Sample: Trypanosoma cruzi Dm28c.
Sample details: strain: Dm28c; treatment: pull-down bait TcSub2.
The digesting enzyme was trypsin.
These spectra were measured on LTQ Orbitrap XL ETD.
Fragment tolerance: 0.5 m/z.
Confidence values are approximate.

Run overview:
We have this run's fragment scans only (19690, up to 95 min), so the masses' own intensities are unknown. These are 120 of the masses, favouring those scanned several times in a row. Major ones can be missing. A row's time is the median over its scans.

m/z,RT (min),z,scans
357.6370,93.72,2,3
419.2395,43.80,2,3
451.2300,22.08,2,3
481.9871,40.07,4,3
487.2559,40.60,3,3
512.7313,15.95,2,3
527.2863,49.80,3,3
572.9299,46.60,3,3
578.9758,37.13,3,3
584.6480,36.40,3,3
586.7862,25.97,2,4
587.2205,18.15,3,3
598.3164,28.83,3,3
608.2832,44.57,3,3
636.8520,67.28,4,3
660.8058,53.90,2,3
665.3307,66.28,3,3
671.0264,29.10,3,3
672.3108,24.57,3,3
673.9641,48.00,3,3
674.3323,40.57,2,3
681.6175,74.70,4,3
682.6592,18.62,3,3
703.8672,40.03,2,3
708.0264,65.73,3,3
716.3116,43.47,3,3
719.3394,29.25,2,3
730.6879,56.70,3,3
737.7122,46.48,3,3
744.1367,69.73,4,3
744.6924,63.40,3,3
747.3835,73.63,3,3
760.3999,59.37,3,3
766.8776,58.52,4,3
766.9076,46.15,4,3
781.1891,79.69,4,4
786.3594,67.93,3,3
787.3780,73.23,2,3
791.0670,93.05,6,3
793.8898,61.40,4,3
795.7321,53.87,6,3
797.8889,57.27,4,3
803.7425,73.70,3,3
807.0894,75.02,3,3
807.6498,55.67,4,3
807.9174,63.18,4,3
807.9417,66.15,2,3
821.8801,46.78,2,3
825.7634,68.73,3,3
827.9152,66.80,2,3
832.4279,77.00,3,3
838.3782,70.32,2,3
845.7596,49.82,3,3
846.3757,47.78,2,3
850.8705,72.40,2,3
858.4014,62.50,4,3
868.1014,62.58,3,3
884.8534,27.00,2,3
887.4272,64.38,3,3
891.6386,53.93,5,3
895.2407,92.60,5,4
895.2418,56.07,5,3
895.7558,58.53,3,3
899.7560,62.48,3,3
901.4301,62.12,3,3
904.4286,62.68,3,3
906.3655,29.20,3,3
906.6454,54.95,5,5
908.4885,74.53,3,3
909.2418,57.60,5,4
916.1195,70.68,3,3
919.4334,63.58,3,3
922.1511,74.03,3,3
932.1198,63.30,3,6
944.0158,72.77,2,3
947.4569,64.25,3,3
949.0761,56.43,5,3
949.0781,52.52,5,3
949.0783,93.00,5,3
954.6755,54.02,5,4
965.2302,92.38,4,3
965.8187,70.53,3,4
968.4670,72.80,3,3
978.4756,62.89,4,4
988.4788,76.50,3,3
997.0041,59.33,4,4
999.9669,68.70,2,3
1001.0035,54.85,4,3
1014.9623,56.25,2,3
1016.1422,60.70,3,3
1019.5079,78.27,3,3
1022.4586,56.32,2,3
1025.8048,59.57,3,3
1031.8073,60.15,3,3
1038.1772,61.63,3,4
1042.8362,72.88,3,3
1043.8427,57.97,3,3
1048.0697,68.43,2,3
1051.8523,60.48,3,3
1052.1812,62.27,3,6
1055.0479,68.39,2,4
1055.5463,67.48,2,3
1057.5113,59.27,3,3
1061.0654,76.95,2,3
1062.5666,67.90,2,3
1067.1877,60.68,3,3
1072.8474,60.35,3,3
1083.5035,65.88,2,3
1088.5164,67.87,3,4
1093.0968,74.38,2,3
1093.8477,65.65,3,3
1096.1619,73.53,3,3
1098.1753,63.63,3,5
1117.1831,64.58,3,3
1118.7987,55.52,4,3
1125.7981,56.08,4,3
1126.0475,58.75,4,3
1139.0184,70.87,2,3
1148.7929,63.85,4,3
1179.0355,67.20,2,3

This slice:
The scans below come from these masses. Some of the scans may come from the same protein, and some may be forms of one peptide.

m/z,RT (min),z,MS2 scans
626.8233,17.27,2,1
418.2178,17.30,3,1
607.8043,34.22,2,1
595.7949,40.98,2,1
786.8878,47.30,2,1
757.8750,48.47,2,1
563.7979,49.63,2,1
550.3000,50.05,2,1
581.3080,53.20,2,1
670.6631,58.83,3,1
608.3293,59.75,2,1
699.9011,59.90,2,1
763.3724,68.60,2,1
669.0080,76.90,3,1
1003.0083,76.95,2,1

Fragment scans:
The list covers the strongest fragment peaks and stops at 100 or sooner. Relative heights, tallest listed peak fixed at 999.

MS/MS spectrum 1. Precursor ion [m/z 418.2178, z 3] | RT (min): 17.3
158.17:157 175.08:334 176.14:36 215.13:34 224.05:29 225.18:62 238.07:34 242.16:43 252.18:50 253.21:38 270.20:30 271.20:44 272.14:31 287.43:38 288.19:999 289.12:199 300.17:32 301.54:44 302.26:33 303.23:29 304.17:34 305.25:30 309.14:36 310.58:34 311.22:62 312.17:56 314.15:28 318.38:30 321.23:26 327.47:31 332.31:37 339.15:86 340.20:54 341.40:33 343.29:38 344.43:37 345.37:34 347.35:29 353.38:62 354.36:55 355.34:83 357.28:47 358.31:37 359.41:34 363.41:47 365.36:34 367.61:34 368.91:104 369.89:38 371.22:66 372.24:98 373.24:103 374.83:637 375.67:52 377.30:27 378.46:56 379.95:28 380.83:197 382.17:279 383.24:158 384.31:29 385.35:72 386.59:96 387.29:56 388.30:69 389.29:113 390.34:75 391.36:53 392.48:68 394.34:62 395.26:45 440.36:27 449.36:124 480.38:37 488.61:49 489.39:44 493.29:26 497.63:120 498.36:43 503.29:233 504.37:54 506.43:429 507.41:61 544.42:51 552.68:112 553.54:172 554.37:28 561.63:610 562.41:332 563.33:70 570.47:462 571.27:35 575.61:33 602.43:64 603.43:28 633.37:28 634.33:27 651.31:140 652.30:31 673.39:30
Annotated peaks: 389.29 (y3 +NKK) | 503.29 (y4 +N) | 602.43 (y5 +V) | 673.39 (y6 +A) | 449.36 (y8++ +HS) | 506.43 (y9++ +N) | 570.47 (y10++ +Q) | 242.16 (b2 +(+42.01)-AQ) | 493.29 (b4 +NH) | 651.31 (b6 +SA) | 339.15 (b3-NH3) | 380.83 (y7++ or y10+++) | 504.37 (y4 isotope) | 603.43 (y5 isotope) | 652.30 (b6 isotope)
Interpretation: (+42.01)-AQNHSAVNNKK
Estimated confidence: 99%
Source protein: cystathionine beta-synthase (C4B63_30g162, A0A2V2VBP4)

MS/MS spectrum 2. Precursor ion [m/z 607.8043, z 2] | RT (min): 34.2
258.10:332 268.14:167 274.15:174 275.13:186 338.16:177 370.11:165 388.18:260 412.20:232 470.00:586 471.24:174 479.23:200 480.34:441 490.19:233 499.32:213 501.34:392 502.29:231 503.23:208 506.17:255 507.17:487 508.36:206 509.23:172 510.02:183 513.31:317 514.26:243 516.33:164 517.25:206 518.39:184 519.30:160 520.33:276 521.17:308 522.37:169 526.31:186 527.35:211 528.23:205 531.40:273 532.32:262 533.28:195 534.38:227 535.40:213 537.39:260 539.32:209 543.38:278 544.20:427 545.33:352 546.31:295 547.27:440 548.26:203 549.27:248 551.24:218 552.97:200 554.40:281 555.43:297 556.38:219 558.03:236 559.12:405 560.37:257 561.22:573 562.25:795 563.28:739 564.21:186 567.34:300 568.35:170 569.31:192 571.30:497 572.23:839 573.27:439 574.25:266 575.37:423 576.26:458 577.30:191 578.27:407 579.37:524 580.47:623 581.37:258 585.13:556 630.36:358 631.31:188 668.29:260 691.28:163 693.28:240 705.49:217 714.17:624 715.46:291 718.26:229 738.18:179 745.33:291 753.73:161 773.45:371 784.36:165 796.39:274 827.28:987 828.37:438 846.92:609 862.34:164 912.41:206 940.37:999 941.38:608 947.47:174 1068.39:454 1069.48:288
Annotated peaks: 275.13 (y2 +QK) | 388.18 (y3 +I) | 501.34 (y4 +L) | 630.36 (y5 +E) | 745.33 (y6 +D) | 947.47 (y8 +SD) | 268.14 (b2 +(-17.03)-QR) | 470.00 (b4 +SD) | 585.13 (b5 +D) | 714.17 (b6 +E) | 827.28 (b7 +L) | 940.37 (b8 +I) | 1068.39 (b9 +Q) | 338.16 (b3-NH3) | 631.31 (y5 isotope) | 828.37 (b7 isotope) | 941.38 (b8 isotope) | 1069.48 (b9 isotope)
Interpretation: (-17.03)-QRSDDELIQK
Estimated confidence: 99%
Source protein: CCR4-NOT transcription complex subunit 10 (TCDM_03446, V5BT61)

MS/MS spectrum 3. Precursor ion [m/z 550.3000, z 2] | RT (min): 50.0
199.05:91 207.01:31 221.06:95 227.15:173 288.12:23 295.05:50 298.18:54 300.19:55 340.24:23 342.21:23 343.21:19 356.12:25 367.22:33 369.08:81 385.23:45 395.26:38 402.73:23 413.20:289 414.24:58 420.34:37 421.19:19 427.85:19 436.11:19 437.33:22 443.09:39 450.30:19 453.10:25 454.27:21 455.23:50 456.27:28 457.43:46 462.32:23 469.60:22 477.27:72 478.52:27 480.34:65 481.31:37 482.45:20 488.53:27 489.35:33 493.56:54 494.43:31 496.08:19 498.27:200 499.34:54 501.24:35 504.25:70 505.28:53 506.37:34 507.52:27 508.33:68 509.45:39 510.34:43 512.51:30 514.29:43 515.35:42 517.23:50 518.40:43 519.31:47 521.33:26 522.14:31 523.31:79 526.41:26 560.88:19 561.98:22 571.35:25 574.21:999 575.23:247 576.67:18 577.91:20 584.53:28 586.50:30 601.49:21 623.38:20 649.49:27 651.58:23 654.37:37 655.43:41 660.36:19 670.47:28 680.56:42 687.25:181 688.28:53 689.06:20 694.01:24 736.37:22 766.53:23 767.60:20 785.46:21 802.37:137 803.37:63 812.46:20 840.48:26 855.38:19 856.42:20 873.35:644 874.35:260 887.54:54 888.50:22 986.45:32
Annotated peaks: 477.27 (y4) | 574.21 (y5 +P) | 687.25 (y6 +L) | 802.37 (y7 +D) | 873.35 (y8 +A) | 986.45 (y9 +L) | 227.15 (b2 +IL) | 298.18 (b3 +A) | 413.20 (b4 +D) | 623.38 (b6 +LP) | 395.26 (b4-H2O) | 508.33 (b5-H2O) | 199.05 (a2) | 385.23 (a4) | 498.27 (a5) | 414.24 (b4 isotope) | 575.23 (y5 isotope) | 688.28 (y6 isotope) | 803.37 (y7 isotope) | 874.35 (y8 isotope)
Interpretation: ILADLPGMNR
Estimated confidence: 99%
Source protein: Heat shock protein 20 (TCDM_14195, V5BXI2)

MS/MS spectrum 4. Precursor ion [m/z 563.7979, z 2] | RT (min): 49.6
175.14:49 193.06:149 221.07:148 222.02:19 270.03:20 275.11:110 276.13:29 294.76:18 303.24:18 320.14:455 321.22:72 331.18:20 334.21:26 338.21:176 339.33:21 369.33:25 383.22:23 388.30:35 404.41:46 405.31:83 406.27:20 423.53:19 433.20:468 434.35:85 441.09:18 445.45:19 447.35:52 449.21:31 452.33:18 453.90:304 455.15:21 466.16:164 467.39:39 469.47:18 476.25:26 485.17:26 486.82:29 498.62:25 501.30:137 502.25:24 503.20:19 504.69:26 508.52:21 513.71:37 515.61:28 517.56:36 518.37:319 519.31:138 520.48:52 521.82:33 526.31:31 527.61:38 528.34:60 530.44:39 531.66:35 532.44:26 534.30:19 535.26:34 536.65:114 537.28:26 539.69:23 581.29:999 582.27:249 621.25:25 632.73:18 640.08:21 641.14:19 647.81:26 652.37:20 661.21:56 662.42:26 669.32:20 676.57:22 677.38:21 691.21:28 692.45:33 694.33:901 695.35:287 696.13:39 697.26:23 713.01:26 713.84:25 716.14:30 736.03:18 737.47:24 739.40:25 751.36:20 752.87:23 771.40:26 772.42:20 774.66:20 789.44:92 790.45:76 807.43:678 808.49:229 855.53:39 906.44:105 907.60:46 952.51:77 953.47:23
Annotated peaks: 175.14 (y1 +R) | 338.21 (y2 +Y) | 466.16 (y3 +Q) | 581.29 (y4 +D) | 694.33 (y5 +L) | 807.43 (y6 +L) | 906.44 (y7 +V) | 453.90 (y7++) | 221.07 (b2 +GY) | 320.14 (b3 +V) | 433.20 (b4 +L) | 789.44 (b7 +LDQ) | 952.51 (b8 +Y) | 449.21 (y3-NH3) | 528.34 (b5-H2O) | 771.40 (b7-H2O) | 193.06 (a2) | 434.35 (b4 isotope) | 582.27 (y4 isotope) | 695.35 (y5 isotope) | 808.49 (y6 isotope) | 907.60 (y7 isotope) | 953.47 (b8 isotope)
Interpretation: GYVLLDQYR
Estimated confidence: 99%
Source protein: cystathionine beta-synthase (C4B63_30g162, A0A2V2VBP4)

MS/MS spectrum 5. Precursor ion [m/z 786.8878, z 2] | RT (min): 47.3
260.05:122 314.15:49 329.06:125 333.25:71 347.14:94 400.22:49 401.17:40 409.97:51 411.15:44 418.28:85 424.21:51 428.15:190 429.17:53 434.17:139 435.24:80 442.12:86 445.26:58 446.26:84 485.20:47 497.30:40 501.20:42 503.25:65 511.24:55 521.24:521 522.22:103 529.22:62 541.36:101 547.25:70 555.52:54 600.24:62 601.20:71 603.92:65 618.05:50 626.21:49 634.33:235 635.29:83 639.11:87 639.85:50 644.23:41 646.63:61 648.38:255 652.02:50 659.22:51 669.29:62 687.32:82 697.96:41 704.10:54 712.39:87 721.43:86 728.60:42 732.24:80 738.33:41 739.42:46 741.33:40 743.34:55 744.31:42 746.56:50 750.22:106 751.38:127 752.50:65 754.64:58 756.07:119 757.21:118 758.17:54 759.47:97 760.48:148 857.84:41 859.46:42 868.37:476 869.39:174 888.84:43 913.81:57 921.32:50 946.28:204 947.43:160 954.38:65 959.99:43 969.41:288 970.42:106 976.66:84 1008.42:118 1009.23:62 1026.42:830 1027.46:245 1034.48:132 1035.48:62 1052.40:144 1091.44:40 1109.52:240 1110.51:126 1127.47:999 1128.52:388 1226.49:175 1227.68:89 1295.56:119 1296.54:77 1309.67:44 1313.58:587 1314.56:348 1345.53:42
Annotated peaks: 333.25 (y3 +SAR) | 434.17 (y4 +T) | 521.24 (y5 +S) | 634.33 (y6 +L) | 868.37 (y8 +SF) | 969.41 (y9 +T) | 485.20 (y9++) | 1026.42 (y10 +G) | 1127.47 (y11 +T) | 1226.49 (y12 +V) | 1313.58 (y13 +S) | 721.43 (y14++ +Q) | 260.05 (b2 +MQ) | 347.14 (b3 +S) | 446.26 (b4 +V) | 547.25 (b5 +T) | 1052.40 (b10) | 503.25 (y5-H2O) | 1008.42 (y10-H2O) | 1109.52 (y11-H2O) | 1295.56 (y13-H2O) | 648.38 (y13-H2O++) | 712.39 (y14-H2O++) | 329.06 (b3-H2O) | 428.15 (b4-H2O) | 529.22 (b5-H2O) | 687.32 (b7-H2O) | 921.32 (b9-H2O) | 1034.48 (b10-H2O) | 522.22 (y5 isotope) | 635.29 (y6 isotope) | 869.39 (y8 isotope) | 970.42 (y9 isotope) | 1009.23 (y10-H2O isotope) | 1027.46 (y10 isotope) | 1128.52 (y11 isotope) | 1227.68 (y12 isotope) | 1314.56 (y13 isotope)
Interpretation: MQSVTGTSFLSTSAR
Estimated confidence: 99%
Source protein: Heat shock protein 20 (TCDM_14195, V5BXI2)

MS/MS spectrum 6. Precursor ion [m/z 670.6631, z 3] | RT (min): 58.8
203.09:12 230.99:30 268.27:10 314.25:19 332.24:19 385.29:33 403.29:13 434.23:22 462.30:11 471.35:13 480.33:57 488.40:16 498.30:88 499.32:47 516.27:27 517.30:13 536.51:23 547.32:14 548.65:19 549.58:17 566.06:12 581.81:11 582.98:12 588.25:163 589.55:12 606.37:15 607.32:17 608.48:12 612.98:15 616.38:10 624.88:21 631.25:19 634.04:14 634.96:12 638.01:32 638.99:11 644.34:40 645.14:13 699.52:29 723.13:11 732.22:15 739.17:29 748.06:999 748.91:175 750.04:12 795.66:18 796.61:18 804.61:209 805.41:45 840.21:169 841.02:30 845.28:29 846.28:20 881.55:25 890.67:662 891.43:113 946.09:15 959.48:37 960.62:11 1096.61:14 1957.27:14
Annotated peaks: 434.23 (y4) | 959.48 (y9) | 480.33 (y9++) | 699.52 (y12++ +WDH) | 748.06 (y13++ +P) | 804.61 (y14++ +L) | 840.21 (y15++ +A) | 890.67 (y16++ +T) | 230.99 (b2 +TE) | 516.27 (b5 +TAL) | 845.28 (y8-NH3) | 881.55 (y16-H2O++) | 588.25 (y16-H2O+++) | 385.29 (b4-H2O) | 498.30 (b5-H2O) | 846.28 (y8-NH3 isotope) | 960.62 (y9 isotope)
Interpretation: TETALPWDHPDSLIGMAR
Estimated confidence: 99%
Source protein: cystathionine beta-synthase (C4B63_30g162, A0A2V2VBP4)

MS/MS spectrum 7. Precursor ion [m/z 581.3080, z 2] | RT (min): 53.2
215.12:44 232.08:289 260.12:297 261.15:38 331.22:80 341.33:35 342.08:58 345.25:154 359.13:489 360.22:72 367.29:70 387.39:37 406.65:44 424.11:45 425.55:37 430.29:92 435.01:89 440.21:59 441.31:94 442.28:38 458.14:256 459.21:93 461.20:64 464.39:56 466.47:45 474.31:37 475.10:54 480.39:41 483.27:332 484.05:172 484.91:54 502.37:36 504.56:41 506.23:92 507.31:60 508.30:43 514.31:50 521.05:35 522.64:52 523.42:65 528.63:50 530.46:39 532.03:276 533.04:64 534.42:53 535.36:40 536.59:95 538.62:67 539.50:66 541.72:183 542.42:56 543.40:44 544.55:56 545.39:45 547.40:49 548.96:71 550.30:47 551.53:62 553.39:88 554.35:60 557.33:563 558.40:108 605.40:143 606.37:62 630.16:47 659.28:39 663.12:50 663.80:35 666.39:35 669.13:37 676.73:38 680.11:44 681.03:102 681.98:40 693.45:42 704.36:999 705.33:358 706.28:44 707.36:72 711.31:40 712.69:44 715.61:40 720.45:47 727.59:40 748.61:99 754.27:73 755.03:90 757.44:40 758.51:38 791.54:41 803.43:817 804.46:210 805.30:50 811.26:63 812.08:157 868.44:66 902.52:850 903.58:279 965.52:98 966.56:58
Annotated peaks: 345.25 (y3 +GIR) | 557.33 (y5 +PD) | 704.36 (y6 +F) | 803.43 (y7 +V) | 902.52 (y8 +V) | 260.12 (b2 +C(+57.02)V) | 359.13 (b3 +V) | 458.14 (b4 +V) | 605.40 (b5 +F) | 440.21 (b4-H2O) | 232.08 (a2) | 331.22 (a3) | 430.29 (a4) | 360.22 (b3 isotope) | 459.21 (b4 isotope) | 558.40 (y5 isotope) | 606.37 (b5 isotope) | 705.33 (y6 isotope) | 804.46 (y7 isotope) | 903.58 (y8 isotope)
Interpretation: C(+57.02)VVVFPDGIR
Estimated confidence: 99%
Source protein: cystathionine beta-synthase (C4B63_30g162, A0A2V2VBP4)

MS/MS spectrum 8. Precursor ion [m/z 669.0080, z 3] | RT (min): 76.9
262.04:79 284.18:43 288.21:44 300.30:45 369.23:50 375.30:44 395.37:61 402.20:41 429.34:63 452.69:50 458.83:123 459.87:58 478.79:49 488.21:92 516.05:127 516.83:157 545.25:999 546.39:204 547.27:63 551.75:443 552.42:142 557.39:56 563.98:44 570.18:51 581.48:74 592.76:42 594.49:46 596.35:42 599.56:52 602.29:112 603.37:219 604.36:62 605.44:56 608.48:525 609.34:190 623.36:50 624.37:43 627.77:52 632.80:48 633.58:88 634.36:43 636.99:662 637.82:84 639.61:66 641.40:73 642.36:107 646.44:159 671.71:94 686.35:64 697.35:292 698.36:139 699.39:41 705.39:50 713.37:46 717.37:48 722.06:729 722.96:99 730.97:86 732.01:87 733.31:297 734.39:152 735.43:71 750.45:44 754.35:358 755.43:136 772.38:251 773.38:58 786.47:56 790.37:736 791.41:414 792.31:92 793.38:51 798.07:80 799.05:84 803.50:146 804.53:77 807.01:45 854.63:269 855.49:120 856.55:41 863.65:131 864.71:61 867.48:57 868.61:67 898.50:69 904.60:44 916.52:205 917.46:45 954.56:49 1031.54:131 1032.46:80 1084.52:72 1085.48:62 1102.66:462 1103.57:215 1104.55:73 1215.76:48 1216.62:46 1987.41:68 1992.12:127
Annotated peaks: 288.21 (y2 +IR) | 545.25 (y4 +PC(+57.02)) | 646.44 (y5 +T) | 733.31 (y6 +S) | 790.37 (y7 +G) | 602.29 (y11++) | 262.04 (b2 +TC(+57.02)) | 375.30 (b3 +I) | 603.37 (b5 +LD) | 803.50 (b7 +TV) | 916.52 (b8 +L) | 458.83 (b8++) | 1031.54 (b9 +D) | 1102.66 (b10 +A) | 551.75 (b10++) | 1215.76 (b11 +I) | 608.48 (b11++) | 636.99 (b12++ +G) | 730.97 (b14++ +ST) | 772.38 (y7-H2O) | 642.36 (y12-H2O++) | 863.65 (y16-H2O++) | 686.35 (b6-H2O) | 898.50 (b8-H2O) | 1084.52 (b10-H2O) | 599.56 (b11-H2O++) | 671.71 (b13-H2O++) | 722.06 (b14-H2O++) | 488.21 (b4 or y9++) | 546.39 (y4 isotope) | 604.36 (b5 isotope) | 734.39 (y6 isotope) | 791.41 (y7 isotope) | 804.53 (b7 isotope) | 917.46 (b8 isotope) | 1032.46 (b9 isotope) | 1085.48 (b10-H2O isotope) | 1103.57 (b10 isotope) | 1216.62 (b11 isotope)
Interpretation: TC(+57.02)ILDTVLDAIGSTPC(+57.02)IR
Estimated confidence: 99%
Source protein: cystathionine beta-synthase (C4B63_30g162, A0A2V2VBP4)

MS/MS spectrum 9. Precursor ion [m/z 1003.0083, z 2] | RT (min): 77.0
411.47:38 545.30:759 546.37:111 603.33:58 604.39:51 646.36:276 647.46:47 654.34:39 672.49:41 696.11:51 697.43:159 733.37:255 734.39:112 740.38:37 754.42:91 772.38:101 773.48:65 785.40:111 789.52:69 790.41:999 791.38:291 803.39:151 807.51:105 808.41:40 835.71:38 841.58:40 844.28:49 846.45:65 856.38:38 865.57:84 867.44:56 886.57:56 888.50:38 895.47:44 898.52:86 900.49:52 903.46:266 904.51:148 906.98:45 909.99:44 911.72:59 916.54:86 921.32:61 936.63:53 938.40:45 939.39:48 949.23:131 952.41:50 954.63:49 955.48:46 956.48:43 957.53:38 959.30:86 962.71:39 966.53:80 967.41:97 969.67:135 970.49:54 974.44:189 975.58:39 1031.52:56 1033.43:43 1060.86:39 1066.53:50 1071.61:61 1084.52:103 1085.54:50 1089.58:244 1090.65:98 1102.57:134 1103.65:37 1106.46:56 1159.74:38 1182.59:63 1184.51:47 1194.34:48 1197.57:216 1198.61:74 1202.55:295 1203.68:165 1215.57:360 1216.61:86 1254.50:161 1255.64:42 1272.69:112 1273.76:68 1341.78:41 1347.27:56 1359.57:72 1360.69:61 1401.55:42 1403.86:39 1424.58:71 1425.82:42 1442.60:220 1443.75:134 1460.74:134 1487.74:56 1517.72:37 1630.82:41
Same neutral mass as scan 8, in a different charge state and at about the same time. The peaks in common include that scan's b8, b9, b10, b11, y4, y5, y6 and y7.
Annotated peaks: 545.30 (y4) | 646.36 (y5 +T) | 733.37 (y6 +S) | 790.41 (y7 +G) | 903.46 (y8 +I) | 974.44 (y9 +A) | 1089.58 (y10 +D) | 1202.55 (y11 +L) | 1517.72 (y14 +DTV) | 1630.82 (y15 +L) | 603.33 (b5) | 803.39 (b7 +TV) | 916.54 (b8 +L) | 1031.52 (b9 +D) | 1102.57 (b10 +A) | 1215.57 (b11 +I) | 1272.69 (b12 +G) | 1460.74 (b14 +ST) | 772.38 (y7-H2O) | 1071.61 (y10-H2O) | 785.40 (b7-H2O) | 898.52 (b8-H2O) | 1084.52 (b10-H2O) | 1197.57 (b11-H2O) | 888.50 (a8) | 546.37 (y4 isotope) | 647.46 (y5 isotope) | 734.39 (y6 isotope) | 773.48 (y7-H2O isotope) | 791.38 (y7 isotope) | 904.51 (y8 isotope) | 975.58 (y9 isotope) | 1085.54 (b10-H2O isotope) | 1090.65 (y10 isotope) | 1103.65 (b10 isotope) | 1198.61 (b11-H2O isotope) | 1203.68 (y11 isotope) | 1216.61 (b11 isotope) | 1273.76 (b12 isotope)
Interpretation: TC(+57.02)ILDTVLDAIGSTPC(+57.02)IR
Estimated confidence: 99%
Source protein: cystathionine beta-synthase (C4B63_30g162, A0A2V2VBP4)

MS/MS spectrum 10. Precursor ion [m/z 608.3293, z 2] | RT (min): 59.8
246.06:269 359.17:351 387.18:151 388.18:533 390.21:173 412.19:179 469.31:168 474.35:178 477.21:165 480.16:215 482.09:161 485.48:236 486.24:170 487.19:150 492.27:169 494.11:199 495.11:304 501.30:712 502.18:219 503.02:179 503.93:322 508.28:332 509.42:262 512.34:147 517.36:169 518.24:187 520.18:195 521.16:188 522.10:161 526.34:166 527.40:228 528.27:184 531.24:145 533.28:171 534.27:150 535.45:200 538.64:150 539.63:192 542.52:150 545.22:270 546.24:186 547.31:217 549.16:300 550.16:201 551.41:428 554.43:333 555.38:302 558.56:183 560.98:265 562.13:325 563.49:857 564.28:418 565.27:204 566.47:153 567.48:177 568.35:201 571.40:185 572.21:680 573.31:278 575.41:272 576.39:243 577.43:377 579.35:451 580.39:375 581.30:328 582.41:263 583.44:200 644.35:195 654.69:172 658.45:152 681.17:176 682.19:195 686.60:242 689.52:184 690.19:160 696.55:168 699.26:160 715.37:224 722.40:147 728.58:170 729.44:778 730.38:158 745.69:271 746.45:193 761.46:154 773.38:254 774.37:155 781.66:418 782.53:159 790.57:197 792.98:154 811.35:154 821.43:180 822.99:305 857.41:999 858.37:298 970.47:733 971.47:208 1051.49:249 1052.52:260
Annotated peaks: 388.18 (y3 +NVR) | 501.30 (y4 +L) | 729.44 (y6 +EV) | 857.41 (y7 +Q) | 970.47 (y8 +L) | 551.41 (y9++ +M) | 246.06 (b2 +NM) | 359.17 (b3 +L) | 487.19 (b4 +Q) | 715.37 (b6 +EV) | 811.35 (b7-NH3) | 502.18 (y4 isotope) | 730.38 (y6 isotope) | 858.37 (y7 isotope) | 971.47 (y8 isotope)
Interpretation: NMLQEVLNVR
Estimated confidence: 98%
Source protein: Leishmanolysin-like peptidase (C4B63_45g202, A0A2V2V9V8)

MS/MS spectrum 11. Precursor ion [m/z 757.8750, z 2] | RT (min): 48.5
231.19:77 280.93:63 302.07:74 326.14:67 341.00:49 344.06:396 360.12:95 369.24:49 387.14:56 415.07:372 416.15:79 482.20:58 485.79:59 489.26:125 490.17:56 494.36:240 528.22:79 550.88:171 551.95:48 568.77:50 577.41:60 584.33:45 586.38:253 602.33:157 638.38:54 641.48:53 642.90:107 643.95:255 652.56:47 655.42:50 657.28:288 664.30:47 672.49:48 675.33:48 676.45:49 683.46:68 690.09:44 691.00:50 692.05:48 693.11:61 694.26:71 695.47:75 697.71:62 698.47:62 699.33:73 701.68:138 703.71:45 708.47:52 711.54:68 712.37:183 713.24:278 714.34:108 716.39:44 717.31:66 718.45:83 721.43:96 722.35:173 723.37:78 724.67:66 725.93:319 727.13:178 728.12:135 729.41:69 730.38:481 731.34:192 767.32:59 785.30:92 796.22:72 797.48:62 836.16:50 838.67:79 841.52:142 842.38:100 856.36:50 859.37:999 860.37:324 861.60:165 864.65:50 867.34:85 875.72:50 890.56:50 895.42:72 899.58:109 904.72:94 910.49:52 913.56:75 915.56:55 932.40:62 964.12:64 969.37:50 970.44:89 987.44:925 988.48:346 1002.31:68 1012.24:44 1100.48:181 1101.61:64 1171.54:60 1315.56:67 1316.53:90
Annotated peaks: 360.12 (y3 +NAR) | 489.26 (y4 +E) | 602.33 (y5 +L) | 730.38 (y6 +Q) | 859.37 (y7 +E) | 987.44 (y8 +K) | 494.36 (y8++) | 1100.48 (y9 +I) | 550.88 (y9++) | 1171.54 (y10 +A) | 586.38 (y10++) | 643.95 (y11++ +D) | 344.06 (b3 +(+42.01)-ADD) | 415.07 (b4 +A) | 528.22 (b5 +I) | 785.30 (b7 +KE) | 584.33 (y5-H2O) | 712.37 (y6-H2O) | 713.24 (y6-NH3) | 969.37 (y8-H2O) | 970.44 (y8-NH3) | 326.14 (b3-H2O) | 767.32 (b7-H2O) | 895.42 (b8-H2O) | 387.14 (a4) | 416.15 (b4 isotope) | 490.17 (y4 isotope) | 714.34 (y6-NH3 isotope) | 731.34 (y6 isotope) | 860.37 (y7 isotope) | 988.48 (y8 isotope) | 1101.61 (y9 isotope)
Interpretation: (+42.01)-ADDAIKEQLENAR
Estimated confidence: 99%
Source protein: CCR4-NOT transcription complex subunit 10 (TCDM_03446, V5BT61)

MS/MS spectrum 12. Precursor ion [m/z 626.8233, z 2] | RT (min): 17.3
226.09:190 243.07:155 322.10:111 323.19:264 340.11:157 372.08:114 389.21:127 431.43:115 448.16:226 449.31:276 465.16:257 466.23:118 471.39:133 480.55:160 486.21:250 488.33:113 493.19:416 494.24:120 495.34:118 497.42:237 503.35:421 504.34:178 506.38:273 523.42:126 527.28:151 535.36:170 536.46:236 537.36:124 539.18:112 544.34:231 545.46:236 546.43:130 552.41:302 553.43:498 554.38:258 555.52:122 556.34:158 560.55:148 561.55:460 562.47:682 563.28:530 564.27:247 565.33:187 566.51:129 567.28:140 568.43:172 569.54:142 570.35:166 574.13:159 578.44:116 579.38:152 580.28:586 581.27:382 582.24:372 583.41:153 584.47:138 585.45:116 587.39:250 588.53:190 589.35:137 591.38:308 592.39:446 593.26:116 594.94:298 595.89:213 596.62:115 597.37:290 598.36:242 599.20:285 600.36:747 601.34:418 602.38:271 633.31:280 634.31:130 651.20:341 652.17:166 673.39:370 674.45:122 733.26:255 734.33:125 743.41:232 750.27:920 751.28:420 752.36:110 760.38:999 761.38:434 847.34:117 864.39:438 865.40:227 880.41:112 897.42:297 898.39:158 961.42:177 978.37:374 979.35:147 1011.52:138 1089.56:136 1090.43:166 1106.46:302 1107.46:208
Same neutral mass as scan 1, in a different charge state and at about the same time. Recurring here: scan 1's b4, b6, y3, y4, y6, y8++ and y9++.
Annotated peaks: 389.21 (y3 +NKK) | 503.35 (y4 +N) | 673.39 (y6 +AV) | 760.38 (y7 +S) | 897.42 (y8 +H) | 449.31 (y8++) | 1011.52 (y9 +N) | 506.38 (y9++) | 493.19 (b4) | 580.28 (b5 +S) | 651.20 (b6 +A) | 750.27 (b7 +V) | 864.39 (b8 +N) | 978.37 (b9 +N) | 1106.46 (b10 +K) | 486.21 (y4-NH3) | 880.41 (y8-NH3) | 733.26 (b7-NH3) | 847.34 (b8-NH3) | 465.16 (a4) | 494.24 (b4 isotope) | 504.34 (y4 isotope) | 652.17 (b6 isotope) | 674.45 (y6 isotope) | 734.33 (b7-NH3 isotope) | 751.28 (b7 isotope) | 761.38 (y7 isotope) | 865.40 (b8 isotope) | 898.39 (y8 isotope) | 979.35 (b9 isotope) | 1107.46 (b10 isotope)
Interpretation: (+42.01)-AQNHSAVNNKK
Estimated confidence: 99%
Source protein: cystathionine beta-synthase (C4B63_30g162, A0A2V2VBP4)

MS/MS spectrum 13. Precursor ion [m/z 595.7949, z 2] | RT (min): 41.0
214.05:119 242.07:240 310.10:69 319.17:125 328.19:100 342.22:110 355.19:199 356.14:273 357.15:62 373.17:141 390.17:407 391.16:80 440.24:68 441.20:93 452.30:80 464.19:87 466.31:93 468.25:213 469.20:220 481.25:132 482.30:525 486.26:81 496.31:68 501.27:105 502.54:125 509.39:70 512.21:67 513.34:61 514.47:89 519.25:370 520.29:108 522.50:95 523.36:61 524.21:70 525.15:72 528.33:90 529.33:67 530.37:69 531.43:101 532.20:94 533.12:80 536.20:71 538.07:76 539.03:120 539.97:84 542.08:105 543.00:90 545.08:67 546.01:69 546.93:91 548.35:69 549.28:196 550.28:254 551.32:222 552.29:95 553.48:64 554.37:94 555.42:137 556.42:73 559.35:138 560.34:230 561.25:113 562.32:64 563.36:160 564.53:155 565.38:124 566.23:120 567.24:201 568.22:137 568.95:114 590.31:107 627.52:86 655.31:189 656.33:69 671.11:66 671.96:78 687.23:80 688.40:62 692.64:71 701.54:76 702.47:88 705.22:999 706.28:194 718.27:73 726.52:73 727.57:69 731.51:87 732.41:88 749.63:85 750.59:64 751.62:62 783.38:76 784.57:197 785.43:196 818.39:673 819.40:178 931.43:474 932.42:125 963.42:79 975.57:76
Annotated peaks: 319.17 (y3 +SGR) | 390.17 (y4 +A) | 519.25 (y5 +E) | 590.31 (y6 +A) | 705.22 (y7 +D) | 818.39 (y8 +L) | 931.43 (y9 +I) | 466.31 (y9++) | 373.17 (b3 +QMI) | 486.26 (b4 +L) | 687.23 (y7-H2O) | 242.07 (b2-H2O) | 355.19 (b3-H2O) | 356.14 (b3-NH3) | 468.25 (b4-H2O) | 469.20 (b4-NH3) | 655.31 (b6-NH3) | 783.38 (b7-H2O) | 357.15 (b3-NH3 isotope) | 391.16 (y4 isotope) | 520.29 (y5 isotope) | 656.33 (b6-NH3 isotope) | 706.28 (y7 isotope) | 819.40 (y8 isotope) | 932.42 (y9 isotope)
Interpretation: QMILDAEASGR
Estimated confidence: 99%
Source protein: cystathionine beta-synthase (C4B63_30g162, A0A2V2VBP4)

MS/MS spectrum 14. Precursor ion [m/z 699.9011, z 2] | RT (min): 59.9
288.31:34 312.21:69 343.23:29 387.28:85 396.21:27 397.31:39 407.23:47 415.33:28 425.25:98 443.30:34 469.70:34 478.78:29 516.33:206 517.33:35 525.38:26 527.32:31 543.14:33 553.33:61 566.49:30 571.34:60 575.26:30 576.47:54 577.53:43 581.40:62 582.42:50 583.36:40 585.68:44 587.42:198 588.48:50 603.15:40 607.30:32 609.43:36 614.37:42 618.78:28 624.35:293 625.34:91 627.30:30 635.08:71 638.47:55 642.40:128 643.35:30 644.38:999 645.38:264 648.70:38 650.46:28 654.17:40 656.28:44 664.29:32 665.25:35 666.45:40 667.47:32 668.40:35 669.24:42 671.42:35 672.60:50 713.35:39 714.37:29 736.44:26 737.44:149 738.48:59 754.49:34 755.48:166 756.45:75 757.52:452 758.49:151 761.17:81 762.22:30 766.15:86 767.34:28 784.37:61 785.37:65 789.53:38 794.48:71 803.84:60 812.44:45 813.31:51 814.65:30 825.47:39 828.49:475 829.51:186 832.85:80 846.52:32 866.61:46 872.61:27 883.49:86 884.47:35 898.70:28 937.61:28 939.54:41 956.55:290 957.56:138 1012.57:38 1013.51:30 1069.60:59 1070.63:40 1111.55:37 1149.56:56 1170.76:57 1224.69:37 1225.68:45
Annotated peaks: 288.31 (y2 +IR) | 387.28 (y3 +V) | 516.33 (y4 +E) | 587.42 (y5 +A) | 644.38 (y6 +G) | 757.52 (y7 +L) | 828.49 (y8 +A) | 956.55 (y9 +Q) | 1069.60 (y10 +L) | 1170.76 (y11 +T) | 443.30 (b4) | 571.34 (b5 +Q) | 642.40 (b6 +A) | 755.48 (b7 +L) | 812.44 (b8 +G) | 883.49 (b9 +A) | 1012.57 (b10 +E) | 1111.55 (b11 +V) | 1224.69 (b12 +I) | 939.54 (y9-NH3) | 312.21 (b3-H2O) | 425.25 (b4-H2O) | 553.33 (b5-H2O) | 624.35 (b6-H2O) | 737.44 (b7-H2O) | 794.48 (b8-H2O) | 517.33 (y4 isotope) | 588.48 (y5 isotope) | 643.35 (b6 isotope) | 645.38 (y6 isotope) | 756.45 (b7 isotope) | 758.49 (y7 isotope) | 829.51 (y8 isotope) | 884.47 (b9 isotope) | 957.56 (y9 isotope) | 1013.51 (b10 isotope) | 1070.63 (y10 isotope)
Interpretation: EVTLQALGAEVIR
Estimated confidence: 99%
Source protein: cystathionine beta-synthase (C4B63_30g162, A0A2V2VBP4)

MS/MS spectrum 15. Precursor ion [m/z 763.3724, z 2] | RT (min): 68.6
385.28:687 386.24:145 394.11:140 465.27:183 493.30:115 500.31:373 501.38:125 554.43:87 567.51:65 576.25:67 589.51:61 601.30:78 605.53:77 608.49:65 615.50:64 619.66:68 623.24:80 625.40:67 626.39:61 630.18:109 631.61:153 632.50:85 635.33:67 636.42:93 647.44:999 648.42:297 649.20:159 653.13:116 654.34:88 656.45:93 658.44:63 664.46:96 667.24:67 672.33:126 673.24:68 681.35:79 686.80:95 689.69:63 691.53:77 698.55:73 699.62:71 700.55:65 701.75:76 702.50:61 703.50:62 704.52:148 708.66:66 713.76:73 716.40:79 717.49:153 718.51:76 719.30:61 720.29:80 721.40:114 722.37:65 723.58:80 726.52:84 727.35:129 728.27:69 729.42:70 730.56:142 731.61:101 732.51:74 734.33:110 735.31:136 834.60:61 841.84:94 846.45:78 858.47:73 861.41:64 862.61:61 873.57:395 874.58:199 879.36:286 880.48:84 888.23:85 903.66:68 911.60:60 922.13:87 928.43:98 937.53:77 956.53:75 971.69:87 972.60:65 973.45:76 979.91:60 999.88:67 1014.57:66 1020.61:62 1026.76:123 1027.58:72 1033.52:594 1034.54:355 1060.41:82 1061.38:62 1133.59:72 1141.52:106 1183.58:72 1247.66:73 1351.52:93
Annotated peaks: 385.28 (y3 +PLR) | 500.31 (y4 +D) | 647.44 (y5 +F) | 873.57 (y7 +II) | 1033.52 (y8 +C(+57.02)) | 1247.66 (y10 +DV) | 394.11 (b3 +YDD) | 493.30 (b4 +V) | 653.13 (b5 +C(+57.02)) | 879.36 (b7 +II) | 1141.52 (b9 +FD) | 1351.52 (b11 +PL) | 635.33 (b5-H2O) | 861.41 (b7-H2O) | 465.27 (a4) | 625.40 (a5) | 386.24 (y3 isotope) | 501.38 (y4 isotope) | 648.42 (y5 isotope) | 874.58 (y7 isotope) | 880.48 (b7 isotope) | 1034.54 (y8 isotope)
Interpretation: YDDVC(+57.02)IIFDPLR
Estimated confidence: 99%
Source protein: Leishmanolysin-like peptidase (C4B63_45g202, A0A2V2V9V8)

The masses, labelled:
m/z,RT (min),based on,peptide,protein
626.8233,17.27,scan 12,(+42.01)-AQNHSAVNNKK,cystathionine beta-synthase (A0A2V2VBP4)
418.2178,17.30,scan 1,(+42.01)-AQNHSAVNNKK,cystathionine beta-synthase (A0A2V2VBP4)
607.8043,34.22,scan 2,(-17.03)-QRSDDELIQK,CCR4-NOT transcription complex subunit 10 (V5BT61)
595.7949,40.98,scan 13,QMILDAEASGR,cystathionine beta-synthase (A0A2V2VBP4)
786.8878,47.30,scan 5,MQSVTGTSFLSTSAR,Heat shock protein 20 (V5BXI2)
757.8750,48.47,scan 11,(+42.01)-ADDAIKEQLENAR,CCR4-NOT transcription complex subunit 10 (V5BT61)
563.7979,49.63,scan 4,GYVLLDQYR,cystathionine beta-synthase (A0A2V2VBP4)
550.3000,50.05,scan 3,ILADLPGMNR,Heat shock protein 20 (V5BXI2)
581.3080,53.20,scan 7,C(+57.02)VVVFPDGIR,cystathionine beta-synthase (A0A2V2VBP4)
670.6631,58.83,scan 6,TETALPWDHPDSLIGMAR,cystathionine beta-synthase (A0A2V2VBP4)
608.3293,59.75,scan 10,NMLQEVLNVR,Leishmanolysin-like peptidase (A0A2V2V9V8)
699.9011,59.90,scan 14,EVTLQALGAEVIR,cystathionine beta-synthase (A0A2V2VBP4)
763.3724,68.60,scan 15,YDDVC(+57.02)IIFDPLR,Leishmanolysin-like peptidase (A0A2V2V9V8)
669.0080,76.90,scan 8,TC(+57.02)ILDTVLDAIGSTPC(+57.02)IR,cystathionine beta-synthase (A0A2V2VBP4)
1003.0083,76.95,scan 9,TC(+57.02)ILDTVLDAIGSTPC(+57.02)IR,cystathionine beta-synthase (A0A2V2VBP4)

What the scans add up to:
- Scans 1, 4, 6, 7, 8, 9, 12, 13 and 14: 7 peptides of cystathionine beta-synthase (C4B63_30g162, A0A2V2VBP4). These scans cover residues 45-55, 62-79, 113-123, 166-196, 203-211 and 355-364 of its 427 residues.
- Scans 2 and 11: 2 peptides of CCR4-NOT transcription complex subunit 10 (TCDM_03446, V5BT61). These scans cover residues 2-14 and 151-160 of its 564 residues.
- Scans 3 and 5: 2 peptides of Heat shock protein 20 (TCDM_14195, V5BXI2). These scans cover residues 15-29 and 47-56 of its 142 residues.
- Scans 10 and 15: 2 peptides of Leishmanolysin-like peptidase (C4B63_45g202, A0A2V2V9V8). These scans cover residues 174-183 and 441-452 of its 480 residues.